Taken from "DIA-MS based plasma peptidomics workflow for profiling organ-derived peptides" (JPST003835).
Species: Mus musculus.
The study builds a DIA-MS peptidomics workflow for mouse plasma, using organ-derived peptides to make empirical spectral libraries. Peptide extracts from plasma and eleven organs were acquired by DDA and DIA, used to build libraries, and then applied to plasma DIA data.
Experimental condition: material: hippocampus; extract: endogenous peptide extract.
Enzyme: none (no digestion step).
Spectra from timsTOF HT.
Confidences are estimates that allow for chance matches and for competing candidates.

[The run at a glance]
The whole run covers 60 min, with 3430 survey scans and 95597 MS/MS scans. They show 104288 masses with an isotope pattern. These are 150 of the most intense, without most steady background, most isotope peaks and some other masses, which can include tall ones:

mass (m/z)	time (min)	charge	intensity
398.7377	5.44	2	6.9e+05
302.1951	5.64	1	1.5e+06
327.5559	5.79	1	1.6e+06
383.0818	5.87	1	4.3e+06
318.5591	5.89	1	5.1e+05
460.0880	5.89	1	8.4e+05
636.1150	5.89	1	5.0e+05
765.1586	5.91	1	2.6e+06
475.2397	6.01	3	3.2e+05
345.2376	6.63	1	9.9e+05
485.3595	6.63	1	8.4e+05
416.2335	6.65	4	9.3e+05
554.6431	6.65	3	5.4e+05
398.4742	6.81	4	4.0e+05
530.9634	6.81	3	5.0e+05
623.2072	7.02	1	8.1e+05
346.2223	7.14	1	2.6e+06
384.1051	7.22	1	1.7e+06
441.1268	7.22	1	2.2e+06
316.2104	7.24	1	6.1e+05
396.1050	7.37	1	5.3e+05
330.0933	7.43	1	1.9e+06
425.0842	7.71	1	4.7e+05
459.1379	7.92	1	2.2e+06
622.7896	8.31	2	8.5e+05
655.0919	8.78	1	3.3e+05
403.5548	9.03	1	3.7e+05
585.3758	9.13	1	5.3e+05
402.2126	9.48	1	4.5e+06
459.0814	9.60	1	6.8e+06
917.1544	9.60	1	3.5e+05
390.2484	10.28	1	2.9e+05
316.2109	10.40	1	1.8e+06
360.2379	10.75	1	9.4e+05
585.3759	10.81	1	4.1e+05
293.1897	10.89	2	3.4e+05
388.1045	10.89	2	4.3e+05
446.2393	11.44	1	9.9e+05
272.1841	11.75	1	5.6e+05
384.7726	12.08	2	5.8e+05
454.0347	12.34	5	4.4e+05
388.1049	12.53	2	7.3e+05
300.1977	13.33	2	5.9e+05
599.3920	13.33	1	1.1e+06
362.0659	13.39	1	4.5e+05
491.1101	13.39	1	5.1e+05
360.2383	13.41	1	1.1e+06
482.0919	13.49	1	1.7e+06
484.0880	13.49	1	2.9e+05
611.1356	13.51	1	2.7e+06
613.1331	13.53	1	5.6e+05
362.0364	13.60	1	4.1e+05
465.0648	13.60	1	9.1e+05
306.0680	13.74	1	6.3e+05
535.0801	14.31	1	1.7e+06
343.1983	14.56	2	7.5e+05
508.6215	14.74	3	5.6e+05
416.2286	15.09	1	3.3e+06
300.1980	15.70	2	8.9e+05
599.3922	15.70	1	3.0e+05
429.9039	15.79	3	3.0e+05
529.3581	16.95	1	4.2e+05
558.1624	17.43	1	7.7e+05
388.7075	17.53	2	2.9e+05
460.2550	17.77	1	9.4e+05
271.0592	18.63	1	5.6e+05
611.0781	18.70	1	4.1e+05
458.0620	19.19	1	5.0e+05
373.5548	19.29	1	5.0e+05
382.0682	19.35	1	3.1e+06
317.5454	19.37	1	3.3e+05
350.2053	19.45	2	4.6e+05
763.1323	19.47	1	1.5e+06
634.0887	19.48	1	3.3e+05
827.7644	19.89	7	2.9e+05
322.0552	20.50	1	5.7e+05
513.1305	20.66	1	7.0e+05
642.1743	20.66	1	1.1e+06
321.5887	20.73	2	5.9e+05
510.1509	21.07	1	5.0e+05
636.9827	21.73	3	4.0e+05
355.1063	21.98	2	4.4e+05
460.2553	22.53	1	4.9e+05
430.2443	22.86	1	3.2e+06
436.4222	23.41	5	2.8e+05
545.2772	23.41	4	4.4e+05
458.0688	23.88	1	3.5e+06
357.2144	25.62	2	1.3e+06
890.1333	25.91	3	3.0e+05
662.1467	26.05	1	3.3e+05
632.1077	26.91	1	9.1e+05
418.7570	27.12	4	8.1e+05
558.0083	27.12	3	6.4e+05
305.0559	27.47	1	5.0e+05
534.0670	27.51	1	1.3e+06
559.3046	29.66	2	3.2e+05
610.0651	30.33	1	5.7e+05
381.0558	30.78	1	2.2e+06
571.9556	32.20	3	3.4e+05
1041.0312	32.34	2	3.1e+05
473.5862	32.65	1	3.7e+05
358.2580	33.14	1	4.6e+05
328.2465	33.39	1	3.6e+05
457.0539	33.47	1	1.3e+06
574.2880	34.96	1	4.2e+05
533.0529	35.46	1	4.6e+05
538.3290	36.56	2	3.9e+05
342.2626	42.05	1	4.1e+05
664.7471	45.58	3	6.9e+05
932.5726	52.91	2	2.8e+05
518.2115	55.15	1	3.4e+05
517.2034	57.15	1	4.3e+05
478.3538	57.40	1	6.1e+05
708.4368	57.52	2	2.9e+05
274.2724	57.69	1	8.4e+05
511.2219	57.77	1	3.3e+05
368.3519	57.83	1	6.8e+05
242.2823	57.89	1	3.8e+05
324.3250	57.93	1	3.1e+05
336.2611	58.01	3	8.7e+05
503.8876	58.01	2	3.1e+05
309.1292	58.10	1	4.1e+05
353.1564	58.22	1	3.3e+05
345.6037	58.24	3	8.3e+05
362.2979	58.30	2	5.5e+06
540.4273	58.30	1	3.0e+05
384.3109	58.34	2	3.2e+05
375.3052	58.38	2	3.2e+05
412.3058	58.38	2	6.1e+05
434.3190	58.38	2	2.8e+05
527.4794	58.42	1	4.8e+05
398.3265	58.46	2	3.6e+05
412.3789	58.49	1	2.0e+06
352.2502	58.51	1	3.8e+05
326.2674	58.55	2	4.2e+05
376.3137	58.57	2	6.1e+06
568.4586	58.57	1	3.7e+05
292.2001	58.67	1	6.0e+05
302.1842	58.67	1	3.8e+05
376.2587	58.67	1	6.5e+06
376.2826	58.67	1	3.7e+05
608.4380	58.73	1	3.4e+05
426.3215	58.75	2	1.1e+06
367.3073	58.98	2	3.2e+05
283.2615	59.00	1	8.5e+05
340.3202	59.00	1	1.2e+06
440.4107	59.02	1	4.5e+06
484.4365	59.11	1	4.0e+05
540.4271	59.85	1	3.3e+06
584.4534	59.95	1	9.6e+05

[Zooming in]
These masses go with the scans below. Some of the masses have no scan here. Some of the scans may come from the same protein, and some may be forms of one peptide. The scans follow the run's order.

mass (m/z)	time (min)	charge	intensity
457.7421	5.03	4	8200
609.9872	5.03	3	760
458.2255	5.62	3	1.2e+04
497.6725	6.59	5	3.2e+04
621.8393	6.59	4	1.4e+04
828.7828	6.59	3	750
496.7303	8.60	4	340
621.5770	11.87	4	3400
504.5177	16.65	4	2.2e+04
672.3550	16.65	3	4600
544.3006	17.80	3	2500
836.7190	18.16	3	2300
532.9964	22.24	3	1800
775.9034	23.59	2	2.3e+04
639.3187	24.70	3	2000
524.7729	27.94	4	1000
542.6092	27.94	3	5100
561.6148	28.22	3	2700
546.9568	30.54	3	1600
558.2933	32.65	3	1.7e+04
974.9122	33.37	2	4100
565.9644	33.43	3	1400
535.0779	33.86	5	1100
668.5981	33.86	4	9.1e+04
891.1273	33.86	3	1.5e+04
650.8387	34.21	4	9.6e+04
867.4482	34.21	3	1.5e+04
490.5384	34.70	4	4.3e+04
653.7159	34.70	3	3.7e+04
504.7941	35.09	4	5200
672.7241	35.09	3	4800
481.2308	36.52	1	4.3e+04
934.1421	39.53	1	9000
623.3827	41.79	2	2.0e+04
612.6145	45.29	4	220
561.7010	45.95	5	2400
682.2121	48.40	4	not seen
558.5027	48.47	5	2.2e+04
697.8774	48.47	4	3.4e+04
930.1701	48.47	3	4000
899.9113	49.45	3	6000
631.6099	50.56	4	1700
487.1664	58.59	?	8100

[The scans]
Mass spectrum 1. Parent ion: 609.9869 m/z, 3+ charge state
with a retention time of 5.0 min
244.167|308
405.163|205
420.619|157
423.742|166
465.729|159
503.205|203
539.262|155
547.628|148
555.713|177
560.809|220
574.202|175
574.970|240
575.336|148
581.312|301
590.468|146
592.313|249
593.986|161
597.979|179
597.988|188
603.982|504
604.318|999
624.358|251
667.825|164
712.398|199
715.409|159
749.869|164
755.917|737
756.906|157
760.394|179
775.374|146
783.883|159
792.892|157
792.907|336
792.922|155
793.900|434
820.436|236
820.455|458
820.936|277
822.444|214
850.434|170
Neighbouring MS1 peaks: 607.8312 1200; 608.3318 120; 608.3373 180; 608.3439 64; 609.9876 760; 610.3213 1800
Peak labels:
| m/z | ion |
|---|---|
| 604.318 | parent-NH3(3+) |
| 755.917 | y13(2+) |
| 603.982 | parent-H2O(3+) |
| 244.167 | y2 |
| 820.936 | y14(2+) isotope |
| 820.436 | y14(2+) |
| 405.163 | b4 |
| 712.398 | y12(2+) |
| 667.825 | b12(2+) |
| 465.729 | b9-H2O(2+) |
| 783.883 | b14-H2O(2+) |
| 792.892 | b14(2+) |
| 539.262 | b10(2+) |
Match: STESEKSAKEKELHPK (confidence 0.90)

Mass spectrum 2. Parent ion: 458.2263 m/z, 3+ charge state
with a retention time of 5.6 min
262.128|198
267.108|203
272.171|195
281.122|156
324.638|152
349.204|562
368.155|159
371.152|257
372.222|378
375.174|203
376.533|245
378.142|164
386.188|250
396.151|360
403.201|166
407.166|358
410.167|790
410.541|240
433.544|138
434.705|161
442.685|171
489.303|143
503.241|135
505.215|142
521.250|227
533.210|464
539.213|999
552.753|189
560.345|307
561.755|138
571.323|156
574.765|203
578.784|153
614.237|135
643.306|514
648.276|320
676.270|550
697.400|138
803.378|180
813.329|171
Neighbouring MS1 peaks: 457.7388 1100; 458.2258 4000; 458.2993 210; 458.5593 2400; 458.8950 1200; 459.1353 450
Peak labels:
| m/z | ion |
|---|---|
| 539.213 | b4 |
| 410.167 | b3 |
| 349.204 | y7(2+) |
| 676.270 | b5 |
| 533.210 | int HEEH |
| 372.222 | int AAKT |
| 396.151 | int HEE |
| 407.166 | b6(2+) |
| 648.276 | a5 |
| 560.345 | y6 |
| 410.541 | y11(3+) |
| 267.108 | int HE |
| 813.329 | b6 |
| 442.685 | b7(2+) |
| 378.142 | int HEE-H2O |
| 281.122 | b2 |
| 489.303 | y5 |
| 697.400 | y7 |
Match: [+42.0106]-THEEHHAAKTLG (confidence 0.99)

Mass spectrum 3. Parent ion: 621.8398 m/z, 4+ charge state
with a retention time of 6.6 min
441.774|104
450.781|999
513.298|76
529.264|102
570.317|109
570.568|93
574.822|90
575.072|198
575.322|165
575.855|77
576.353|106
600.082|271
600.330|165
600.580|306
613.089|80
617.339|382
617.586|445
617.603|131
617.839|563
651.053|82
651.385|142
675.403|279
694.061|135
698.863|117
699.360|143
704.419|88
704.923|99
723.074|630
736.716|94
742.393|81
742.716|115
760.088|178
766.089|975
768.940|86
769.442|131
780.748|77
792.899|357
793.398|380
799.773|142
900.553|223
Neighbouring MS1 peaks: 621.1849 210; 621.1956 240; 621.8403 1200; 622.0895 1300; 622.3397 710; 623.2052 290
Peak labels:
| m/z | ion |
|---|---|
| 450.781 | y8(2+) |
| 766.089 | y20(3+) |
| 723.074 | y19(3+) |
| 617.839 | parent-NH3(4+) isotope |
| 617.586 | parent-NH3(4+) |
| 617.339 | parent-H2O(4+) |
| 793.398 | b14(2+) isotope |
| 792.899 | b14(2+) |
| 600.580 | y21(4+) 2nd isotope |
| 675.403 | y6 |
| 600.082 | y21(4+) |
| 900.553 | y8 |
| 575.072 | y20(4+) isotope |
| 575.322 | y20(4+) 2nd isotope |
| 600.330 | y21(4+) isotope |
| 651.385 | y17(3+) isotope |
| 799.773 | y21(3+) |
| 694.061 | y18(3+) |
| 769.442 | y13(2+) isotope |
| 576.353 | y10(2+) isotope |
| 441.774 | y8-H2O(2+) |
| 704.923 | y12(2+) isotope |
| 574.822 | y20(4+) |
| 704.419 | y12(2+) |
| 768.940 | y13(2+) |
| 651.053 | y17(3+) |
| 742.393 | b20(3+) |
| 575.855 | y10(2+) |
Match: STESEKSAKEKELHPKTQSVLK (confidence 0.99)

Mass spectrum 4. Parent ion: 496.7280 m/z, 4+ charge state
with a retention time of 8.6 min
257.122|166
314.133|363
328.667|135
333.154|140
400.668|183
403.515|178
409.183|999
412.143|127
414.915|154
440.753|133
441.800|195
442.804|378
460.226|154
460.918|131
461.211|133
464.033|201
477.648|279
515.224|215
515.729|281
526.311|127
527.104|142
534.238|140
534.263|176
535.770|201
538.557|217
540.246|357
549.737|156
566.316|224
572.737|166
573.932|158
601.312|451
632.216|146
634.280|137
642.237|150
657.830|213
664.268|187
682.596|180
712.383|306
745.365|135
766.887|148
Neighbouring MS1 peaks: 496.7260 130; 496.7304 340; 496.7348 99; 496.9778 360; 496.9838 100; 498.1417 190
Peak labels:
| m/z | ion |
|---|---|
| 409.183 | b7(2+) |
| 314.133 | b3-H2O |
| 515.224 | b9(2+) |
| 400.668 | b7-NH3(2+) |
| 257.122 | y2 |
| 642.237 | int PDNEGE |
| 526.311 | y4 |
Match: HGHQELDPDNEGELRHT (confidence 0.90)

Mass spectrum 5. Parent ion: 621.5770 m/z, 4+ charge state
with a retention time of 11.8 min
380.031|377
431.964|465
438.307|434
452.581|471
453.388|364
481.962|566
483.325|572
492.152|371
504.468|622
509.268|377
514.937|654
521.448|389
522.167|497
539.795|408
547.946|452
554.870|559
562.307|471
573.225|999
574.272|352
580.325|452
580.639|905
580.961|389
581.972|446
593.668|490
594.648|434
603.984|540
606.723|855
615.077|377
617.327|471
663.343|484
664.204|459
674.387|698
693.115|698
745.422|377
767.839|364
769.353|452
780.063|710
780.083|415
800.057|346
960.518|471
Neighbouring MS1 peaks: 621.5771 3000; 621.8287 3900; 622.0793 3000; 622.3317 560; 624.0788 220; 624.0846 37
Peak labels: no ion series assigned
Match: not identified

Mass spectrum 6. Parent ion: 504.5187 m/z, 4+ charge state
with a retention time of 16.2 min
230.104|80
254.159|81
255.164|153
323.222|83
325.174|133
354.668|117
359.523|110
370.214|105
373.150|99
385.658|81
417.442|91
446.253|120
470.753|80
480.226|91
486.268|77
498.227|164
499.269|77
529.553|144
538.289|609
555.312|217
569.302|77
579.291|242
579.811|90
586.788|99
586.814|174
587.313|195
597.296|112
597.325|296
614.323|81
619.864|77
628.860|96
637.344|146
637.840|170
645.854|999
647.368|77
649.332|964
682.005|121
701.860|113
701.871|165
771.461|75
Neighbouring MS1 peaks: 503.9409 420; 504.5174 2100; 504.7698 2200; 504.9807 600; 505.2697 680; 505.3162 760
Peak labels:
| m/z | ion |
|---|---|
| 645.854 | y11(2+) |
| 649.332 | y5 |
| 538.289 | b10(2+) |
| 597.325 | y10(2+) |
| 579.291 | b6-H2O |
| 587.313 | b11(2+) isotope |
| 586.814 | b11(2+) |
| 498.227 | b5 |
| 637.344 | y11-NH3(2+) |
| 325.174 | y5(2+) |
| 354.668 | b7-NH3(2+) |
| 597.296 | b6 |
| 480.226 | b5-H2O |
| 470.753 | y8(2+) |
| 569.302 | y15(3+) |
Match: ATHSTVQPPRPPPPVRDY (confidence 0.90)

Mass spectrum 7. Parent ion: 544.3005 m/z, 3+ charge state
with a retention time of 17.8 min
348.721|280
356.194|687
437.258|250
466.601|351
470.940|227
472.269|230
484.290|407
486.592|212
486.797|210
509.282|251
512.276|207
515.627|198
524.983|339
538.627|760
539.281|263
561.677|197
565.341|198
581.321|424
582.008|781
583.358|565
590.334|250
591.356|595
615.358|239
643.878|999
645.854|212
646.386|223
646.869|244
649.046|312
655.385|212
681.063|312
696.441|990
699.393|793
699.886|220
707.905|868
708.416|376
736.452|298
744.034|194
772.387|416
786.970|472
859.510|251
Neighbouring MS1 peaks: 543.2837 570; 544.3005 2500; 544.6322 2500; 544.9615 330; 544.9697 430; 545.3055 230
Peak labels:
| m/z | ion |
|---|---|
| 643.878 | y11(2+) |
| 696.441 | y6 |
| 707.905 | y12(2+) |
| 699.393 | y12-NH3(2+) |
| 538.627 | parent-NH3(3+) |
| 356.194 | y3 |
| 583.358 | y5 |
| 772.387 | b7 |
| 484.290 | y4 |
| 348.721 | y6(2+) |
| 859.510 | y7 |
| 615.358 | y10(2+) |
| 486.797 | y8(2+) |
| 565.341 | y5-H2O |
Match: SEQGEKLYLVKHLS (confidence 0.99)

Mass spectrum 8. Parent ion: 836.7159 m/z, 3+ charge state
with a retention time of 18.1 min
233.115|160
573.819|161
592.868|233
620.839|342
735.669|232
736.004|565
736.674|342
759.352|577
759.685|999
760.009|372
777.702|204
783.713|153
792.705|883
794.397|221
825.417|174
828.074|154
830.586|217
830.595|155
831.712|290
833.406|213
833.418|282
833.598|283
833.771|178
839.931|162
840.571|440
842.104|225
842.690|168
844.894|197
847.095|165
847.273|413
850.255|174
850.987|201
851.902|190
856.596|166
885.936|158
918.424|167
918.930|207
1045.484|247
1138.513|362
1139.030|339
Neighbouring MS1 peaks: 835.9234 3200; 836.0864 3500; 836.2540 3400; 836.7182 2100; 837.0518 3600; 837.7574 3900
Peak labels:
| m/z | ion |
|---|---|
| 1138.513 | b20(2+) |
| 620.839 | b11(2+) |
| 1045.484 | b18(2+) |
| 794.397 | b14(2+) |
| 851.902 | b15(2+) |
| 233.115 | y2 |
Match: [+42.0106]-SDRKAVIKNADMSEDMQQDAVD (confidence 0.55)

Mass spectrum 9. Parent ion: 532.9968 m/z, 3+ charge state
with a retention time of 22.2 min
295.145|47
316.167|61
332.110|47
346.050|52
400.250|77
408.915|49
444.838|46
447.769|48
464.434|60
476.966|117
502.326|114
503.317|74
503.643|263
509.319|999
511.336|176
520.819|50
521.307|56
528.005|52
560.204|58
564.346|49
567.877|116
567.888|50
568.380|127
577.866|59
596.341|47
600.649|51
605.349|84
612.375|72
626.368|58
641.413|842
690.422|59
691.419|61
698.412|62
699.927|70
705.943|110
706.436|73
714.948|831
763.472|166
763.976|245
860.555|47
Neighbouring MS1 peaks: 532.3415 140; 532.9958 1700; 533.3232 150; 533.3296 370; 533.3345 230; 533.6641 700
Peak labels:
| m/z | ion |
|---|---|
| 509.319 | y12(3+) |
| 641.413 | y10(2+) |
| 714.948 | y11(2+) |
| 763.976 | y12(2+) isotope |
| 511.336 | y8(2+) |
| 763.472 | y12(2+) |
| 568.380 | y9(2+) isotope |
| 476.966 | y11(3+) |
| 567.877 | y9(2+) |
| 605.349 | b10(2+) |
| 706.436 | y11-NH3(2+) |
| 316.167 | b3 |
| 295.145 | int FF |
| 596.341 | b10-H2O(2+) |
Match: APFFIVRHQLLKK (confidence 0.99)

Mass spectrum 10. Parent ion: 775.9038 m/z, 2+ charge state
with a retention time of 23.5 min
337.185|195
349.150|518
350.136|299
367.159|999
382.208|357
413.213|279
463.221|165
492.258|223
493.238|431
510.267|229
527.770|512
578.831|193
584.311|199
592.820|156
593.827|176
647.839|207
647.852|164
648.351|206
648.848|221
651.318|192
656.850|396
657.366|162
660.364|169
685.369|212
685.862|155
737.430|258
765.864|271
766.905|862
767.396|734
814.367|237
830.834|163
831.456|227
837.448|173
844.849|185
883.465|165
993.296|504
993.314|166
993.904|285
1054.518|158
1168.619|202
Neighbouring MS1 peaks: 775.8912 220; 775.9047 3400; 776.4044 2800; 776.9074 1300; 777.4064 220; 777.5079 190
Peak labels:
| m/z | ion |
|---|---|
| 367.159 | y3 |
| 766.905 | parent-H2O(2+) |
| 767.396 | parent-NH3(2+) |
| 349.150 | y3-H2O |
| 527.770 | b10-NH3(2+) |
| 493.238 | b5-NH3 |
| 656.850 | b12(2+) |
| 382.208 | b4 |
| 350.136 | y3-NH3 |
| 413.213 | int NGLQ |
| 737.430 | b7 |
| 814.367 | y7 |
| 510.267 | b5 |
| 492.258 | b5-H2O |
| 648.848 | b12-NH3(2+) isotope |
| 685.369 | b13(2+) |
| 648.351 | b12-NH3(2+) |
| 584.311 | b11-NH3(2+) |
| 651.318 | y6 |
| 463.221 | y4-NH3 |
| 883.465 | b8-NH3 |
| 647.852 | b12-H2O(2+) |
| 1054.518 | b10-NH3 |
| 592.820 | b11(2+) |
Match: QGPVQKVYNGLQGY (confidence 0.99)

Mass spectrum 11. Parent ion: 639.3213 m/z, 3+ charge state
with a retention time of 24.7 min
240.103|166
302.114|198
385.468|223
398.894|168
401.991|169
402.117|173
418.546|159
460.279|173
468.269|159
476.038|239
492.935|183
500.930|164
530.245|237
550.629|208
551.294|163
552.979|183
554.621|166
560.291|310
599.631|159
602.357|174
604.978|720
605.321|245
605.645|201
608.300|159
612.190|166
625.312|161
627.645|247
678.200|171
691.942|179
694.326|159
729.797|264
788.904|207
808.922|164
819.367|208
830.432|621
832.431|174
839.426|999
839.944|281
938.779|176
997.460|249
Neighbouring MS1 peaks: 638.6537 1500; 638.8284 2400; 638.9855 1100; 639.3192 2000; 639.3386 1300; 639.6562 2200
Peak labels:
| m/z | ion |
|---|---|
| 839.426 | b14(2+) |
| 830.432 | b14-H2O(2+) |
| 788.904 | b13(2+) |
| 302.114 | b2 |
Match: [+42.0106]-MQKYEKLEKIGEGTYG (confidence 0.60)

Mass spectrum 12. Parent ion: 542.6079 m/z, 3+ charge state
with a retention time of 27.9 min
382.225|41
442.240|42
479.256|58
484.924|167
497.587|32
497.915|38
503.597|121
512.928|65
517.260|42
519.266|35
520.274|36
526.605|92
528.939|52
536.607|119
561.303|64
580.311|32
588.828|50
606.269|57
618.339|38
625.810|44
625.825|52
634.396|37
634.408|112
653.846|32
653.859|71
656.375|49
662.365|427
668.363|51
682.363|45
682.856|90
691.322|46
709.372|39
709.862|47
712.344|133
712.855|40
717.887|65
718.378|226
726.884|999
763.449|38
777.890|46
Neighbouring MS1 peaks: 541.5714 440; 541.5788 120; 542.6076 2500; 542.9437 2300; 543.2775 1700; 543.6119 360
Peak labels:
| m/z | ion |
|---|---|
| 726.884 | y11(2+) |
| 662.365 | y10(2+) |
| 718.378 | y11-NH3(2+) |
| 484.924 | y11(3+) |
| 712.344 | b10(2+) |
| 536.607 | parent-H2O(3+) |
| 634.408 | y5 |
| 717.887 | y11-H2O(2+) |
| 606.269 | b4 |
| 588.828 | y9(2+) |
| 382.225 | y6(2+) |
| 763.449 | y6 |
| 580.311 | y9-NH3(2+) |
| 653.846 | y10-NH3(2+) |
Match: [+42.0106]-MEFRQEEFRKLA (confidence 0.99)

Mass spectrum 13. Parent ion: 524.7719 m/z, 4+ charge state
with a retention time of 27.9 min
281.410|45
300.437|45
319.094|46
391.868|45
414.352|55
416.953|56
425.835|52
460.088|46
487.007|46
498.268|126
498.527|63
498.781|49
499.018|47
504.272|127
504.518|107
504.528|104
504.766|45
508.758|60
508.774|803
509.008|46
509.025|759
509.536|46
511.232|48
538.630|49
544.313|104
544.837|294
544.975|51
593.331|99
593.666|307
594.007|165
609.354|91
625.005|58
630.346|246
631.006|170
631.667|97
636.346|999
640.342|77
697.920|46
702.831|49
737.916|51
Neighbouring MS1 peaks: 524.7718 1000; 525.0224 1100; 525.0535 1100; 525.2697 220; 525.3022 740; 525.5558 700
Peak labels:
| m/z | ion |
|---|---|
| 636.346 | y16(3+) |
| 508.774 | parent-CH4SO(4+) |
| 509.025 | parent-CH4SO(4+) isotope |
| 544.837 | y10(2+) |
| 544.313 | y6 |
| 593.331 | y15(3+) |
| 609.354 | y11(2+) |
| 737.916 | y13(2+) |
| 319.094 | b2 |
Match: [+42.0106]-M[+15.9949]EFRQEEFRKLAGRALG (confidence 0.90)

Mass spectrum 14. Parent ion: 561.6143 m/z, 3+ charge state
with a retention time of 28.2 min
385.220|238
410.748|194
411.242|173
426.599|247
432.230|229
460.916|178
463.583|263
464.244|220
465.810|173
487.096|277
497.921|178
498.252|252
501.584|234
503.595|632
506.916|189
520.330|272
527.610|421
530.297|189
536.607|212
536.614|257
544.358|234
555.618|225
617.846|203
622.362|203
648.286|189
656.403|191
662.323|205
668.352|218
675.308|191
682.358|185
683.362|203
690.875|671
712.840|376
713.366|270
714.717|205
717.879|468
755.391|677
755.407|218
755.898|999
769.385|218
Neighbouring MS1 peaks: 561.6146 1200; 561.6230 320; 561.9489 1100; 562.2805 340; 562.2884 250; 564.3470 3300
Peak labels:
| m/z | ion |
|---|---|
| 755.898 | y12(2+) isotope |
| 755.391 | y12(2+) |
| 690.875 | y11(2+) |
| 544.358 | y5 |
| 555.618 | parent-H2O(3+) |
| 648.286 | b9(2+) |
| 682.358 | y11-NH3(2+) |
| 460.916 | y11(3+) |
Match: [+42.0106]-MEFRQEEFRKLAG (confidence 0.90)

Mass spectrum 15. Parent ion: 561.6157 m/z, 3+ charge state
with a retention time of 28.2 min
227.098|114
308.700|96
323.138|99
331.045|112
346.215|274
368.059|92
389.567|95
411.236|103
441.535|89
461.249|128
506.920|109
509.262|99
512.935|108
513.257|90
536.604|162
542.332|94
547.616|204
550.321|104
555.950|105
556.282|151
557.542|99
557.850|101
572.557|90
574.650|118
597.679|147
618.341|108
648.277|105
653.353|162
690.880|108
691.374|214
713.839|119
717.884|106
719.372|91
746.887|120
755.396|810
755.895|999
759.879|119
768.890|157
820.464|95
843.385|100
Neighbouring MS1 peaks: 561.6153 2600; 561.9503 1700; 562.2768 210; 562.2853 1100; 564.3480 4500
Against scan 12, the neutral mass is about 57.02 Da heavier. Moved by the same mass, divided by the ion's charge: that scan's y6 to 820.464 (y7 here), y10(2+) to 690.880 (y11(2+) here), y11(2+) to 755.396 (y12(2+) here).
Peak labels:
| m/z | ion |
|---|---|
| 755.895 | y12(2+) isotope |
| 755.396 | y12(2+) |
| 346.215 | y6(2+) |
| 768.890 | b11(2+) |
| 556.282 | parent-NH3(3+) isotope |
| 746.887 | y12-NH3(2+) |
| 759.879 | b11-H2O(2+) |
| 690.880 | y11(2+) |
| 555.950 | parent-NH3(3+) |
| 820.464 | y7 |
Match: [+42.0106]-MEFRQEEFRKLAG (confidence 0.90)

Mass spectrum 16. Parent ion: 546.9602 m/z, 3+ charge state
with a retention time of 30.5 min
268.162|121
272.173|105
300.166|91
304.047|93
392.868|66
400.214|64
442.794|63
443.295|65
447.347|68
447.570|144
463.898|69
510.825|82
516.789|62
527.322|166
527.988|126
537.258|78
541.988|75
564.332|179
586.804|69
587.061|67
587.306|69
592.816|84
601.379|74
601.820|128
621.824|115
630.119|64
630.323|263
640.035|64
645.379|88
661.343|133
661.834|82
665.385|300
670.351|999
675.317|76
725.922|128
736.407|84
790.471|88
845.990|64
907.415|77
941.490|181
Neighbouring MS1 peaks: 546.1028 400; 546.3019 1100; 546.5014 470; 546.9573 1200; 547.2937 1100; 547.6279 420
Peak labels:
| m/z | ion |
|---|---|
| 670.351 | y11(2+) |
| 665.385 | y5 |
| 941.490 | y7 |
| 661.343 | y11-H2O(2+) |
| 621.824 | y10(2+) |
| 272.173 | a2 |
| 300.166 | b2 |
| 661.834 | y11-NH3(2+) |
| 675.317 | int PAVMFE |
Match: IWPAVMFEPQRKH (confidence 0.90)

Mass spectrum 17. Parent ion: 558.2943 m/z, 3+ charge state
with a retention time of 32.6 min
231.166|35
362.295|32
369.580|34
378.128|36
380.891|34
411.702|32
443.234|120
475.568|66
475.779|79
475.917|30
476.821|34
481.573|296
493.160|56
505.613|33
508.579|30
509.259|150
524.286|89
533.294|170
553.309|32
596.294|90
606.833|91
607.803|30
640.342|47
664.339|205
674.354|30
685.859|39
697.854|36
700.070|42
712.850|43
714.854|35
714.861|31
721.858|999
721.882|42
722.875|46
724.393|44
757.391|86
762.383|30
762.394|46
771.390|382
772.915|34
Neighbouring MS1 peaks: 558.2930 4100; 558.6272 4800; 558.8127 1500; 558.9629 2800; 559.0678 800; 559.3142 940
Peak labels:
| m/z | ion |
|---|---|
| 721.858 | b12(2+) |
| 771.390 | b13(2+) |
| 664.339 | b11(2+) |
| 533.294 | b9(2+) |
| 509.259 | b4 |
| 606.833 | b10(2+) |
| 596.294 | b5 |
| 524.286 | b9-H2O(2+) |
| 475.779 | b8(2+) |
| 493.160 | int DFDD |
| 724.393 | b6 |
| 712.850 | b12-H2O(2+) |
| 378.128 | int DFD |
| 762.383 | b13-H2O(2+) |
Match: SRQHSKLLDFDDVL (confidence 0.99)

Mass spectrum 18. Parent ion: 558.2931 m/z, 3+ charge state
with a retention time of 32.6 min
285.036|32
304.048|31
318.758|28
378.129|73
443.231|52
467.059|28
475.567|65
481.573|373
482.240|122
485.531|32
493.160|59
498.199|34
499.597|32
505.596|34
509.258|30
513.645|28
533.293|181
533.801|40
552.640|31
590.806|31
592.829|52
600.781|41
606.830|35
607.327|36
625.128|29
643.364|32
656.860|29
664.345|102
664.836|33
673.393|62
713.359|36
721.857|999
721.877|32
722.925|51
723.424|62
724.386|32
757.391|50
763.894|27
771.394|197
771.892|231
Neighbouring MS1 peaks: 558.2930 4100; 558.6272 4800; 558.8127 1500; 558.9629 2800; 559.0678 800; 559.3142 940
The same precursor as scan 17 and at about the same time. Recurring here: scan 17's b4, b6, b9(2+), b10(2+), b11(2+), b12(2+) and b13(2+).
Peak labels:
| m/z | ion |
|---|---|
| 721.857 | b12(2+) |
| 771.892 | b13(2+) isotope |
| 771.394 | b13(2+) |
| 533.293 | b9(2+) |
| 664.345 | b11(2+) |
| 378.129 | int DFD |
| 493.160 | int DFDD |
| 607.327 | b10(2+) isotope |
| 606.830 | b10(2+) |
| 724.386 | b6 |
| 509.258 | b4 |
Match: SRQHSKLLDFDDVL (confidence 0.99)

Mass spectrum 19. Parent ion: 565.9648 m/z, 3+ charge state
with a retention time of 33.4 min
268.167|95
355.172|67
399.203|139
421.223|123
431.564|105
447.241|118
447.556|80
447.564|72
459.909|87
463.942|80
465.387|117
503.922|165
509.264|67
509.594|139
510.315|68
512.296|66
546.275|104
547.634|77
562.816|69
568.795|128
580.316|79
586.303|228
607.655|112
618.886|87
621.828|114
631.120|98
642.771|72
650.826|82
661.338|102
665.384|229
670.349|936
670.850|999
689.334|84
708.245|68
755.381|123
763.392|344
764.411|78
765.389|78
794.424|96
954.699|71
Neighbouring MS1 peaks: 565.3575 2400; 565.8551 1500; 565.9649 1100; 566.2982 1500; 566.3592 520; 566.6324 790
Against scan 16, the neutral mass is about 57.01 Da heavier. Shared peaks include that scan's y5, y10(2+) and y11(2+).
Peak labels:
| m/z | ion |
|---|---|
| 670.850 | y11(2+) isotope |
| 670.349 | y11(2+) |
| 763.392 | y12(2+) |
| 665.384 | y5 |
| 586.303 | y9(2+) |
| 399.203 | int PAVM |
| 755.381 | b7 |
| 621.828 | y10(2+) |
| 546.275 | int PAVMF |
| 661.338 | y11-H2O(2+) |
| 794.424 | y6 |
| 268.167 | int PAV |
| 510.315 | int PQRK |
| 509.264 | y12(3+) |
Match: GIWPAVMFEPQRKH (confidence 0.99)

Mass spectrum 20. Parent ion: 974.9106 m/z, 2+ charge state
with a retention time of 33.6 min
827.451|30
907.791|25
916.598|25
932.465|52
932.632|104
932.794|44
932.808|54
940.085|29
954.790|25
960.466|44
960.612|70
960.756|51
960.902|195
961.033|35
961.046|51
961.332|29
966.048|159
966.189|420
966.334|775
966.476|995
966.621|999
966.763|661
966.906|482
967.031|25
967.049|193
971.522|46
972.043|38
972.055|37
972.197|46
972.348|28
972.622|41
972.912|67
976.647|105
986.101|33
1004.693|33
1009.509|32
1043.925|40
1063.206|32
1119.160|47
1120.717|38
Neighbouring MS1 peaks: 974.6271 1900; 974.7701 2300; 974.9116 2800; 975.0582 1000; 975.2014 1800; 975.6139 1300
Peak labels: no ion series assigned
Match: no peptide assigned

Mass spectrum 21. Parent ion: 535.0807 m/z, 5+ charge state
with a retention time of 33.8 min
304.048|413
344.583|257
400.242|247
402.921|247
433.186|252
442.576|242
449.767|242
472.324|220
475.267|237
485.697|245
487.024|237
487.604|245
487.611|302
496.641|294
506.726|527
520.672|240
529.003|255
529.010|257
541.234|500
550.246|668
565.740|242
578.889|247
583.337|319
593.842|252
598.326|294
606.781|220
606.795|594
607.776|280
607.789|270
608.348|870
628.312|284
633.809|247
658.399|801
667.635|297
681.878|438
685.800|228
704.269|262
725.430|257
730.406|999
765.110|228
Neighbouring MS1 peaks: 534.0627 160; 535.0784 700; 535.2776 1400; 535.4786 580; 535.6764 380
Peak labels:
| m/z | ion |
|---|---|
| 730.406 | y12(2+) |
| 608.348 | y10(2+) |
| 658.399 | y5 |
| 550.246 | b10(2+) |
| 541.234 | b10-H2O(2+) |
| 681.878 | y11(2+) |
| 472.324 | y4 |
| 606.781 | b11(2+) |
Match: SHYEEGPGKNLPFSVENKWRLLA (confidence 0.90)

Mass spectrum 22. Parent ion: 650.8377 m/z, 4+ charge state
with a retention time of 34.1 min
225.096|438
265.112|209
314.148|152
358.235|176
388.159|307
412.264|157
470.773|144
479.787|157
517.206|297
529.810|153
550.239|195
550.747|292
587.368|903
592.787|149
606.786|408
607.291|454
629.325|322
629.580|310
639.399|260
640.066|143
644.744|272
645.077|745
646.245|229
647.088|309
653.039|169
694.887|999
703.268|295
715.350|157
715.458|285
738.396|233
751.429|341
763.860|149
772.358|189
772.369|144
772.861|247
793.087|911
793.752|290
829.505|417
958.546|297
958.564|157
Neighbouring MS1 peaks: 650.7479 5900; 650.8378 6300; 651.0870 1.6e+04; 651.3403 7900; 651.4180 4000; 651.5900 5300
Compared with scan 21, this peptide measures about 71.05 Da lighter. The peaks in common include scan 21's b10(2+) and b11(2+). Shifted by that mass, divided by the ion's charge: that scan's y5 to 587.368 (y4 here), y12(2+) to 694.887 (y11(2+) here).
Peak labels:
| m/z | ion |
|---|---|
| 694.887 | y11(2+) |
| 587.368 | y4 |
| 607.291 | b11(2+) isotope |
| 225.096 | b2 |
| 829.505 | y6 |
| 606.786 | b11(2+) |
| 751.429 | y12(2+) |
| 388.159 | b3 |
| 517.206 | b4 |
| 958.546 | y7 |
| 703.268 | b6 |
| 715.458 | y5 |
| 772.861 | b14(2+) isotope |
| 738.396 | y19(3+) |
| 646.245 | b5 |
| 550.239 | b10(2+) |
| 772.358 | b14(2+) |
| 358.235 | y5(2+) |
| 479.787 | y7(2+) |
| 763.860 | b14-NH3(2+) |
| 470.773 | y7-H2O(2+) |
Match: SHYEEGPGKNLPFSVENKWRLL (confidence 0.99)

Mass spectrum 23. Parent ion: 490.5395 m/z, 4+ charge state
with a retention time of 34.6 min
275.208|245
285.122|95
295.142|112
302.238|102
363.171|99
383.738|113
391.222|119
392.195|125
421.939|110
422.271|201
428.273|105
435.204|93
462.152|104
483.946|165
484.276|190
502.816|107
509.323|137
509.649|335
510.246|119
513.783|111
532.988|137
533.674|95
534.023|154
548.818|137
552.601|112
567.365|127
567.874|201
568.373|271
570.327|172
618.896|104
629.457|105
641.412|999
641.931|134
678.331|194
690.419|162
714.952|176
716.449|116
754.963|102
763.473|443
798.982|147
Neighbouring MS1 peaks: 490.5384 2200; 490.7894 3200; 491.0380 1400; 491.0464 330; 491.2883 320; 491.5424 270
Against scan 9, this peptide measures about 362.16 Da heavier. Recurring here: that scan's y9(2+), y10(2+), y11(2+), y12(2+) and y12(3+). Shifted by that mass: that scan's b3 to 678.331 (b7 here).
Peak labels:
| m/z | ion |
|---|---|
| 641.412 | y10(2+) |
| 763.473 | y12(2+) |
| 568.373 | y9(2+) isotope |
| 275.208 | y2 |
| 567.874 | y9(2+) |
| 678.331 | b7 |
| 714.952 | y11(2+) |
| 798.982 | y13(2+) |
| 509.323 | y12(3+) |
| 532.988 | y13(3+) |
| 392.195 | int PFF |
| 502.816 | y8-NH3(2+) |
| 754.963 | y12-NH3(2+) |
| 363.171 | b4 |
Match: SGFAAPFFIVRHQLLKK (confidence 0.90)

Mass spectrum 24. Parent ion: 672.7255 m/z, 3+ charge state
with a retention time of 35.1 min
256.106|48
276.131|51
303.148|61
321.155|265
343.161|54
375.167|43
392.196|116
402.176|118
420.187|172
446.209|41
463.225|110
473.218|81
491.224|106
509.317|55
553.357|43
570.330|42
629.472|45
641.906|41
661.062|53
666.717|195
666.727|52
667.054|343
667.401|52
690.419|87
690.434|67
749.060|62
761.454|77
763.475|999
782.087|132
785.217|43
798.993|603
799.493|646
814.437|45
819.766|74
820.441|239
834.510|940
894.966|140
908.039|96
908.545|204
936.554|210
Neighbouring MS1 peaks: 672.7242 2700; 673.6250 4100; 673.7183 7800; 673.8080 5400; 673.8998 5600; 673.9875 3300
Against scan 23, this peptide measures about 57.03 Da heavier. Shared peaks include that scan's y12(2+) and y13(2+). Shifted by that mass: that scan's b4 to 420.187 (b5 here).
Peak labels:
| m/z | ion |
|---|---|
| 763.475 | y12(2+) |
| 834.510 | y14(2+) |
| 799.493 | y13(2+) isotope |
| 798.993 | y13(2+) |
| 667.054 | parent-NH3(3+) |
| 936.554 | y16(2+) |
| 908.545 | y15(2+) isotope |
| 666.717 | parent-H2O(3+) |
| 420.187 | b5 |
| 402.176 | b5-H2O |
| 392.196 | int PFF |
| 491.224 | b6 |
| 908.039 | y15(2+) |
| 473.218 | b6-H2O |
Match: GSGFAAPFFIVRHQLLKK (confidence 0.90)

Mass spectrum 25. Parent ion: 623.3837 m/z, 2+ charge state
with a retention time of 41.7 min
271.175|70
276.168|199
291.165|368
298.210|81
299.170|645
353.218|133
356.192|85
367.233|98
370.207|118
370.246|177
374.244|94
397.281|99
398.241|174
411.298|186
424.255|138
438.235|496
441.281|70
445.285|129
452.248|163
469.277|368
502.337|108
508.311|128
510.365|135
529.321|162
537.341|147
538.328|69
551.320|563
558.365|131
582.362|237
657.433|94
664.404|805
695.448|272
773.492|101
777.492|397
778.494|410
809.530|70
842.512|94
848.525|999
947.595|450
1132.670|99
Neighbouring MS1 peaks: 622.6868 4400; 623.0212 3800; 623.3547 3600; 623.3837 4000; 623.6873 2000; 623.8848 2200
Peak labels:
| m/z | ion |
|---|---|
| 848.525 | y8 |
| 664.404 | y6 |
| 299.170 | b3 |
| 551.320 | y5 |
| 438.235 | y4 |
| 947.595 | y9 |
| 777.492 | y7 |
| 291.165 | y3 |
| 469.277 | b5 |
| 695.448 | b7 |
| 582.362 | b6 |
| 276.168 | int FK |
| 411.298 | int AILL |
| 370.246 | a4 |
| 398.241 | b4 |
| 452.248 | b5-NH3 |
| 529.321 | y10-H2O(2+) |
| 502.337 | int LLFK |
| 1132.670 | y11 |
| 397.281 | int VAIL |
| 374.244 | int LLF |
| 356.192 | int GQVA |
| 441.281 | a5 |
| 271.175 | a3 |
| 538.328 | y10(2+) |
Match: LGQVAILLFKSG (confidence 0.99)

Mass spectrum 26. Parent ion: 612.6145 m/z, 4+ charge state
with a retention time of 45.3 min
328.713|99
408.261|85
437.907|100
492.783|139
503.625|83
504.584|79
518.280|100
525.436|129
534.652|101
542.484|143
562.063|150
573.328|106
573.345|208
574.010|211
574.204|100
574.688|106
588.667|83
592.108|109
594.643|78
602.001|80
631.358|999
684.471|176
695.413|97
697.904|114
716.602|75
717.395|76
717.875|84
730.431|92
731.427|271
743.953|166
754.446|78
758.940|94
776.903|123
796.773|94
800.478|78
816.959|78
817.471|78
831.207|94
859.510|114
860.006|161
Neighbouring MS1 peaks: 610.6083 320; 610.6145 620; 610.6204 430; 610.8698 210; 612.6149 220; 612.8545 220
Peak labels:
| m/z | ion |
|---|---|
| 631.358 | b5 |
| 573.345 | y15(3+) |
| 684.471 | y6 |
| 860.006 | y15(2+) isotope |
| 697.904 | y12(2+) |
| 859.510 | y15(2+) |
| 730.431 | b6 |
| 408.261 | y7(2+) |
| 588.667 | b15(3+) |
| 754.446 | y13(2+) |
| 816.959 | b14(2+) |
| 717.395 | b12(2+) |
Match: RLVFDVPLLNEHAKMPLKLLT (confidence 0.90)

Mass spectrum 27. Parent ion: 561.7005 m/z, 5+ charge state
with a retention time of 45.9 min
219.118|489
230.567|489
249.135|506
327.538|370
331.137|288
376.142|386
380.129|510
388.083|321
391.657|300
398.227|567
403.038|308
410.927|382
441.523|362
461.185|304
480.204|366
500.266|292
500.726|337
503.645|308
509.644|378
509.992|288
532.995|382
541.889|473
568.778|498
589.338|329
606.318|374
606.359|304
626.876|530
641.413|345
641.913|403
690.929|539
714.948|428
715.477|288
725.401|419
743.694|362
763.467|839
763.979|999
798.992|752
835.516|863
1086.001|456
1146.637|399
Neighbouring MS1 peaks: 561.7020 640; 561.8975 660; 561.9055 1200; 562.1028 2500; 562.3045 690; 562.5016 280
Peak labels:
| m/z | ion |
|---|---|
| 763.467 | y12(2+) |
| 798.992 | y13(2+) |
| 380.129 | b3 |
| 714.948 | y11(2+) |
| 641.913 | y10(2+) isotope |
| 532.995 | y13(3+) |
| 641.413 | y10(2+) |
| 461.185 | b4-H2O |
Match: M[+15.9949]MTVYFGSGFAAPFFIVRHQLLKK (confidence 0.30) / MM[+15.9949]TVYFGSGFAAPFFIVRHQLLKK (confidence 0.30)
The site of the modification is ambiguous.

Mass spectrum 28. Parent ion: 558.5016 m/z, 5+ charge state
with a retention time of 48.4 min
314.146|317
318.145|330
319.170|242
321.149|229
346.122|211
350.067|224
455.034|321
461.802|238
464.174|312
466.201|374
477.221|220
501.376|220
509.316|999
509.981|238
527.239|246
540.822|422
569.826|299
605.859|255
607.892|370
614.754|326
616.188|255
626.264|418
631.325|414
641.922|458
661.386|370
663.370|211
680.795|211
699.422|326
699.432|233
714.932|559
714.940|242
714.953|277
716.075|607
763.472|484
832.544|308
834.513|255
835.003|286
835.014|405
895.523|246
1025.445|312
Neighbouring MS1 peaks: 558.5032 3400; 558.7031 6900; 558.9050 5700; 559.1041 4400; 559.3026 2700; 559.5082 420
Relative to scan 23, this peptide measures about 829.34 Da heavier. The peaks in common include scan 23's y11(2+), y12(2+) and y12(3+).
Peak labels:
| m/z | ion |
|---|---|
| 509.316 | y12(3+) |
| 763.472 | y12(2+) |
| 626.264 | b5 |
| 835.014 | y14(2+) isotope |
| 834.513 | y14(2+) |
| 714.940 | y11(2+) |
| 461.802 | y7(2+) |
| 501.376 | y4 |
| 346.122 | b3-H2O |
Match: MMTVYFGSGFAAPFFIVRHQLLKK (confidence 0.90)

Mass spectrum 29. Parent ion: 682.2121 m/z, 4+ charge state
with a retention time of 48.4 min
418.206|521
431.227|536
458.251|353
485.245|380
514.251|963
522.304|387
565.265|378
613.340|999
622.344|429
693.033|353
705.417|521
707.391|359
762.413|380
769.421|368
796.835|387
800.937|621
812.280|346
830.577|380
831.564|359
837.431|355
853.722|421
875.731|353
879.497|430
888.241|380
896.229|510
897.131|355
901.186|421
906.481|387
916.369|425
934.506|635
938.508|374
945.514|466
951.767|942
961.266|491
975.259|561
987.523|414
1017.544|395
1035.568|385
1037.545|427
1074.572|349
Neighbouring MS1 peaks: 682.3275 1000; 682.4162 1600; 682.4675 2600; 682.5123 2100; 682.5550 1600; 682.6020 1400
Peak labels: no ion series assigned
Match: no peptide assigned

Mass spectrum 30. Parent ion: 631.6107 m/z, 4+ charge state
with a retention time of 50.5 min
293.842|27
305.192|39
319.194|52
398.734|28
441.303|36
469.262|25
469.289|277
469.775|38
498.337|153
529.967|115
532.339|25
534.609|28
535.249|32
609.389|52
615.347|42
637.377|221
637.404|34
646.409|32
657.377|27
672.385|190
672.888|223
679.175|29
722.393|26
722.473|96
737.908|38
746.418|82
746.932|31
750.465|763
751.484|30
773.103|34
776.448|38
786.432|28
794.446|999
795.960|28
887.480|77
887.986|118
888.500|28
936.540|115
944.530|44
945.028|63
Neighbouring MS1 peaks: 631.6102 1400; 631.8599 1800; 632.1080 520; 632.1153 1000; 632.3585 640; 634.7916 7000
Peak labels:
| m/z | ion |
|---|---|
| 794.446 | y13(2+) |
| 750.465 | b7 |
| 469.289 | b4 |
| 672.888 | y11(2+) isotope |
| 637.377 | b6 |
| 672.385 | y11(2+) |
| 498.337 | y4 |
| 887.986 | y14(2+) isotope |
| 936.540 | b8 |
| 529.967 | y13(3+) |
| 722.473 | a7 |
| 887.480 | y14(2+) |
| 319.194 | b6(2+) |
| 615.347 | y10-NH3(2+) |
| 776.448 | y6 |
Match: ARLQPALWPFPRSVQMFPRLL (confidence 0.90)

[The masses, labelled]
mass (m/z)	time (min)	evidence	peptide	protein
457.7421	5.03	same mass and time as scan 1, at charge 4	STESEKSAKEKELHPK	Ndufv3
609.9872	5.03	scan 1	STESEKSAKEKELHPK	Ndufv3
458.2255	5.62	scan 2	[+42.0106]-THEEHHAAKTLG	Pfkm
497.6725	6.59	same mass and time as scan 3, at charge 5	STESEKSAKEKELHPKTQSVLK	Ndufv3
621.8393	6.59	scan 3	STESEKSAKEKELHPKTQSVLK	Ndufv3
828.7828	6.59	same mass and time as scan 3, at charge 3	STESEKSAKEKELHPKTQSVLK	Ndufv3
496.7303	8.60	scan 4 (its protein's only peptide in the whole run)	HGHQELDPDNEGELRHT	Slc39a10 (rests on one peptide)
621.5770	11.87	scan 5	unassigned	-
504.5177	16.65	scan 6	ATHSTVQPPRPPPPVRDY	Slc17a7
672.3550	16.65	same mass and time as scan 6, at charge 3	ATHSTVQPPRPPPPVRDY	Slc17a7
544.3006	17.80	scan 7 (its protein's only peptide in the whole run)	SEQGEKLYLVKHLS	Nck1 (rests on one peptide)
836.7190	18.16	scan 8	[+42.0106]-SDRKAVIKNADMSEDMQQDAVD (uncertain)	Dynll2, if the peptide is right
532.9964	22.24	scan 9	APFFIVRHQLLKK	Cox7c
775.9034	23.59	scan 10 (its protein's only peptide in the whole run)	QGPVQKVYNGLQGY	Dnajb11 (rests on one peptide)
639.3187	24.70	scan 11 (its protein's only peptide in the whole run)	[+42.0106]-MQKYEKLEKIGEGTYG (uncertain)	Cdk5, if the peptide is right (rests on one peptide)
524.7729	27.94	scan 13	[+42.0106]-M[+15.9949]EFRQEEFRKLAGRALG	Slc17a7
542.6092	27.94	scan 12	[+42.0106]-MEFRQEEFRKLA	Slc17a7
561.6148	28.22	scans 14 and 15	[+42.0106]-MEFRQEEFRKLAG	Slc17a7
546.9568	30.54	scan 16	IWPAVMFEPQRKH	Acer3
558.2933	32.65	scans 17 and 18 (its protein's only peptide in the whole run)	SRQHSKLLDFDDVL	Nsmf (rests on one peptide)
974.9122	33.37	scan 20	unassigned	-
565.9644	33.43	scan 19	GIWPAVMFEPQRKH	Acer3
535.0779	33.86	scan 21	SHYEEGPGKNLPFSVENKWRLLA	Cox7c
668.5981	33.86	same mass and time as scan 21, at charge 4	SHYEEGPGKNLPFSVENKWRLLA	Cox7c
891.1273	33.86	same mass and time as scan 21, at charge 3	SHYEEGPGKNLPFSVENKWRLLA	Cox7c
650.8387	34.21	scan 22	SHYEEGPGKNLPFSVENKWRLL	Cox7c
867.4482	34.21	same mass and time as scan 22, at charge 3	SHYEEGPGKNLPFSVENKWRLL	Cox7c
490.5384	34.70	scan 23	SGFAAPFFIVRHQLLKK	Cox7c
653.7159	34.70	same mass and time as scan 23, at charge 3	SGFAAPFFIVRHQLLKK	Cox7c
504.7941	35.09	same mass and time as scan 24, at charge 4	GSGFAAPFFIVRHQLLKK	Cox7c
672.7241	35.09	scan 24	GSGFAAPFFIVRHQLLKK	Cox7c
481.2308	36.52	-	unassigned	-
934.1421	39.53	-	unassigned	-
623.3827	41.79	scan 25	LGQVAILLFKSG	Dynll2 (or a close relative)
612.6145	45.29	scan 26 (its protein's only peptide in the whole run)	RLVFDVPLLNEHAKMPLKLLT	Ryr2 (rests on one peptide)
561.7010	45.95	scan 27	M[+15.9949]MTVYFGSGFAAPFFIVRHQLLKK (only a guess)	Cox7c, if the peptide is right
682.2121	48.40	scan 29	unassigned	-
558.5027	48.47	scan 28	MMTVYFGSGFAAPFFIVRHQLLKK	Cox7c
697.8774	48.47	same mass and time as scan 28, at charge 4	MMTVYFGSGFAAPFFIVRHQLLKK	Cox7c
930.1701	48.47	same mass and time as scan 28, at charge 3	MMTVYFGSGFAAPFFIVRHQLLKK	Cox7c
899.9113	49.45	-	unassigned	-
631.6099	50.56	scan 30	ARLQPALWPFPRSVQMFPRLL	Hexb
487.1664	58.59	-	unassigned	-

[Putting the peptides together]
- Scans 1 and 3: 2 peptides of NADH dehydrogenase [ubiquinone] flavoprotein 3, mitochondrial (Ndufv3, Q8BK30). These scans cover residues 36-57 of its 104 residues.
- Scans 6, 12, 13, 14 and 15: 4 peptides of Vesicular glutamate transporter 1 (Slc17a7, Q3TXX4). These scans cover residues 1-17 and 543-560 of its 560 residues.
- Scans 9, 21, 22, 23, 24 and 28: 6 peptides of Cytochrome c oxidase subunit 7C, mitochondrial (Cox7c, P17665). These scans cover residues 17-63 of its 63 residues. Scan 27 may belong here too.
- Scans 16 and 19: 2 peptides of Alkaline ceramidase 3 (Acer3, Q9D099). These scans cover residues 254-267 of its 267 residues.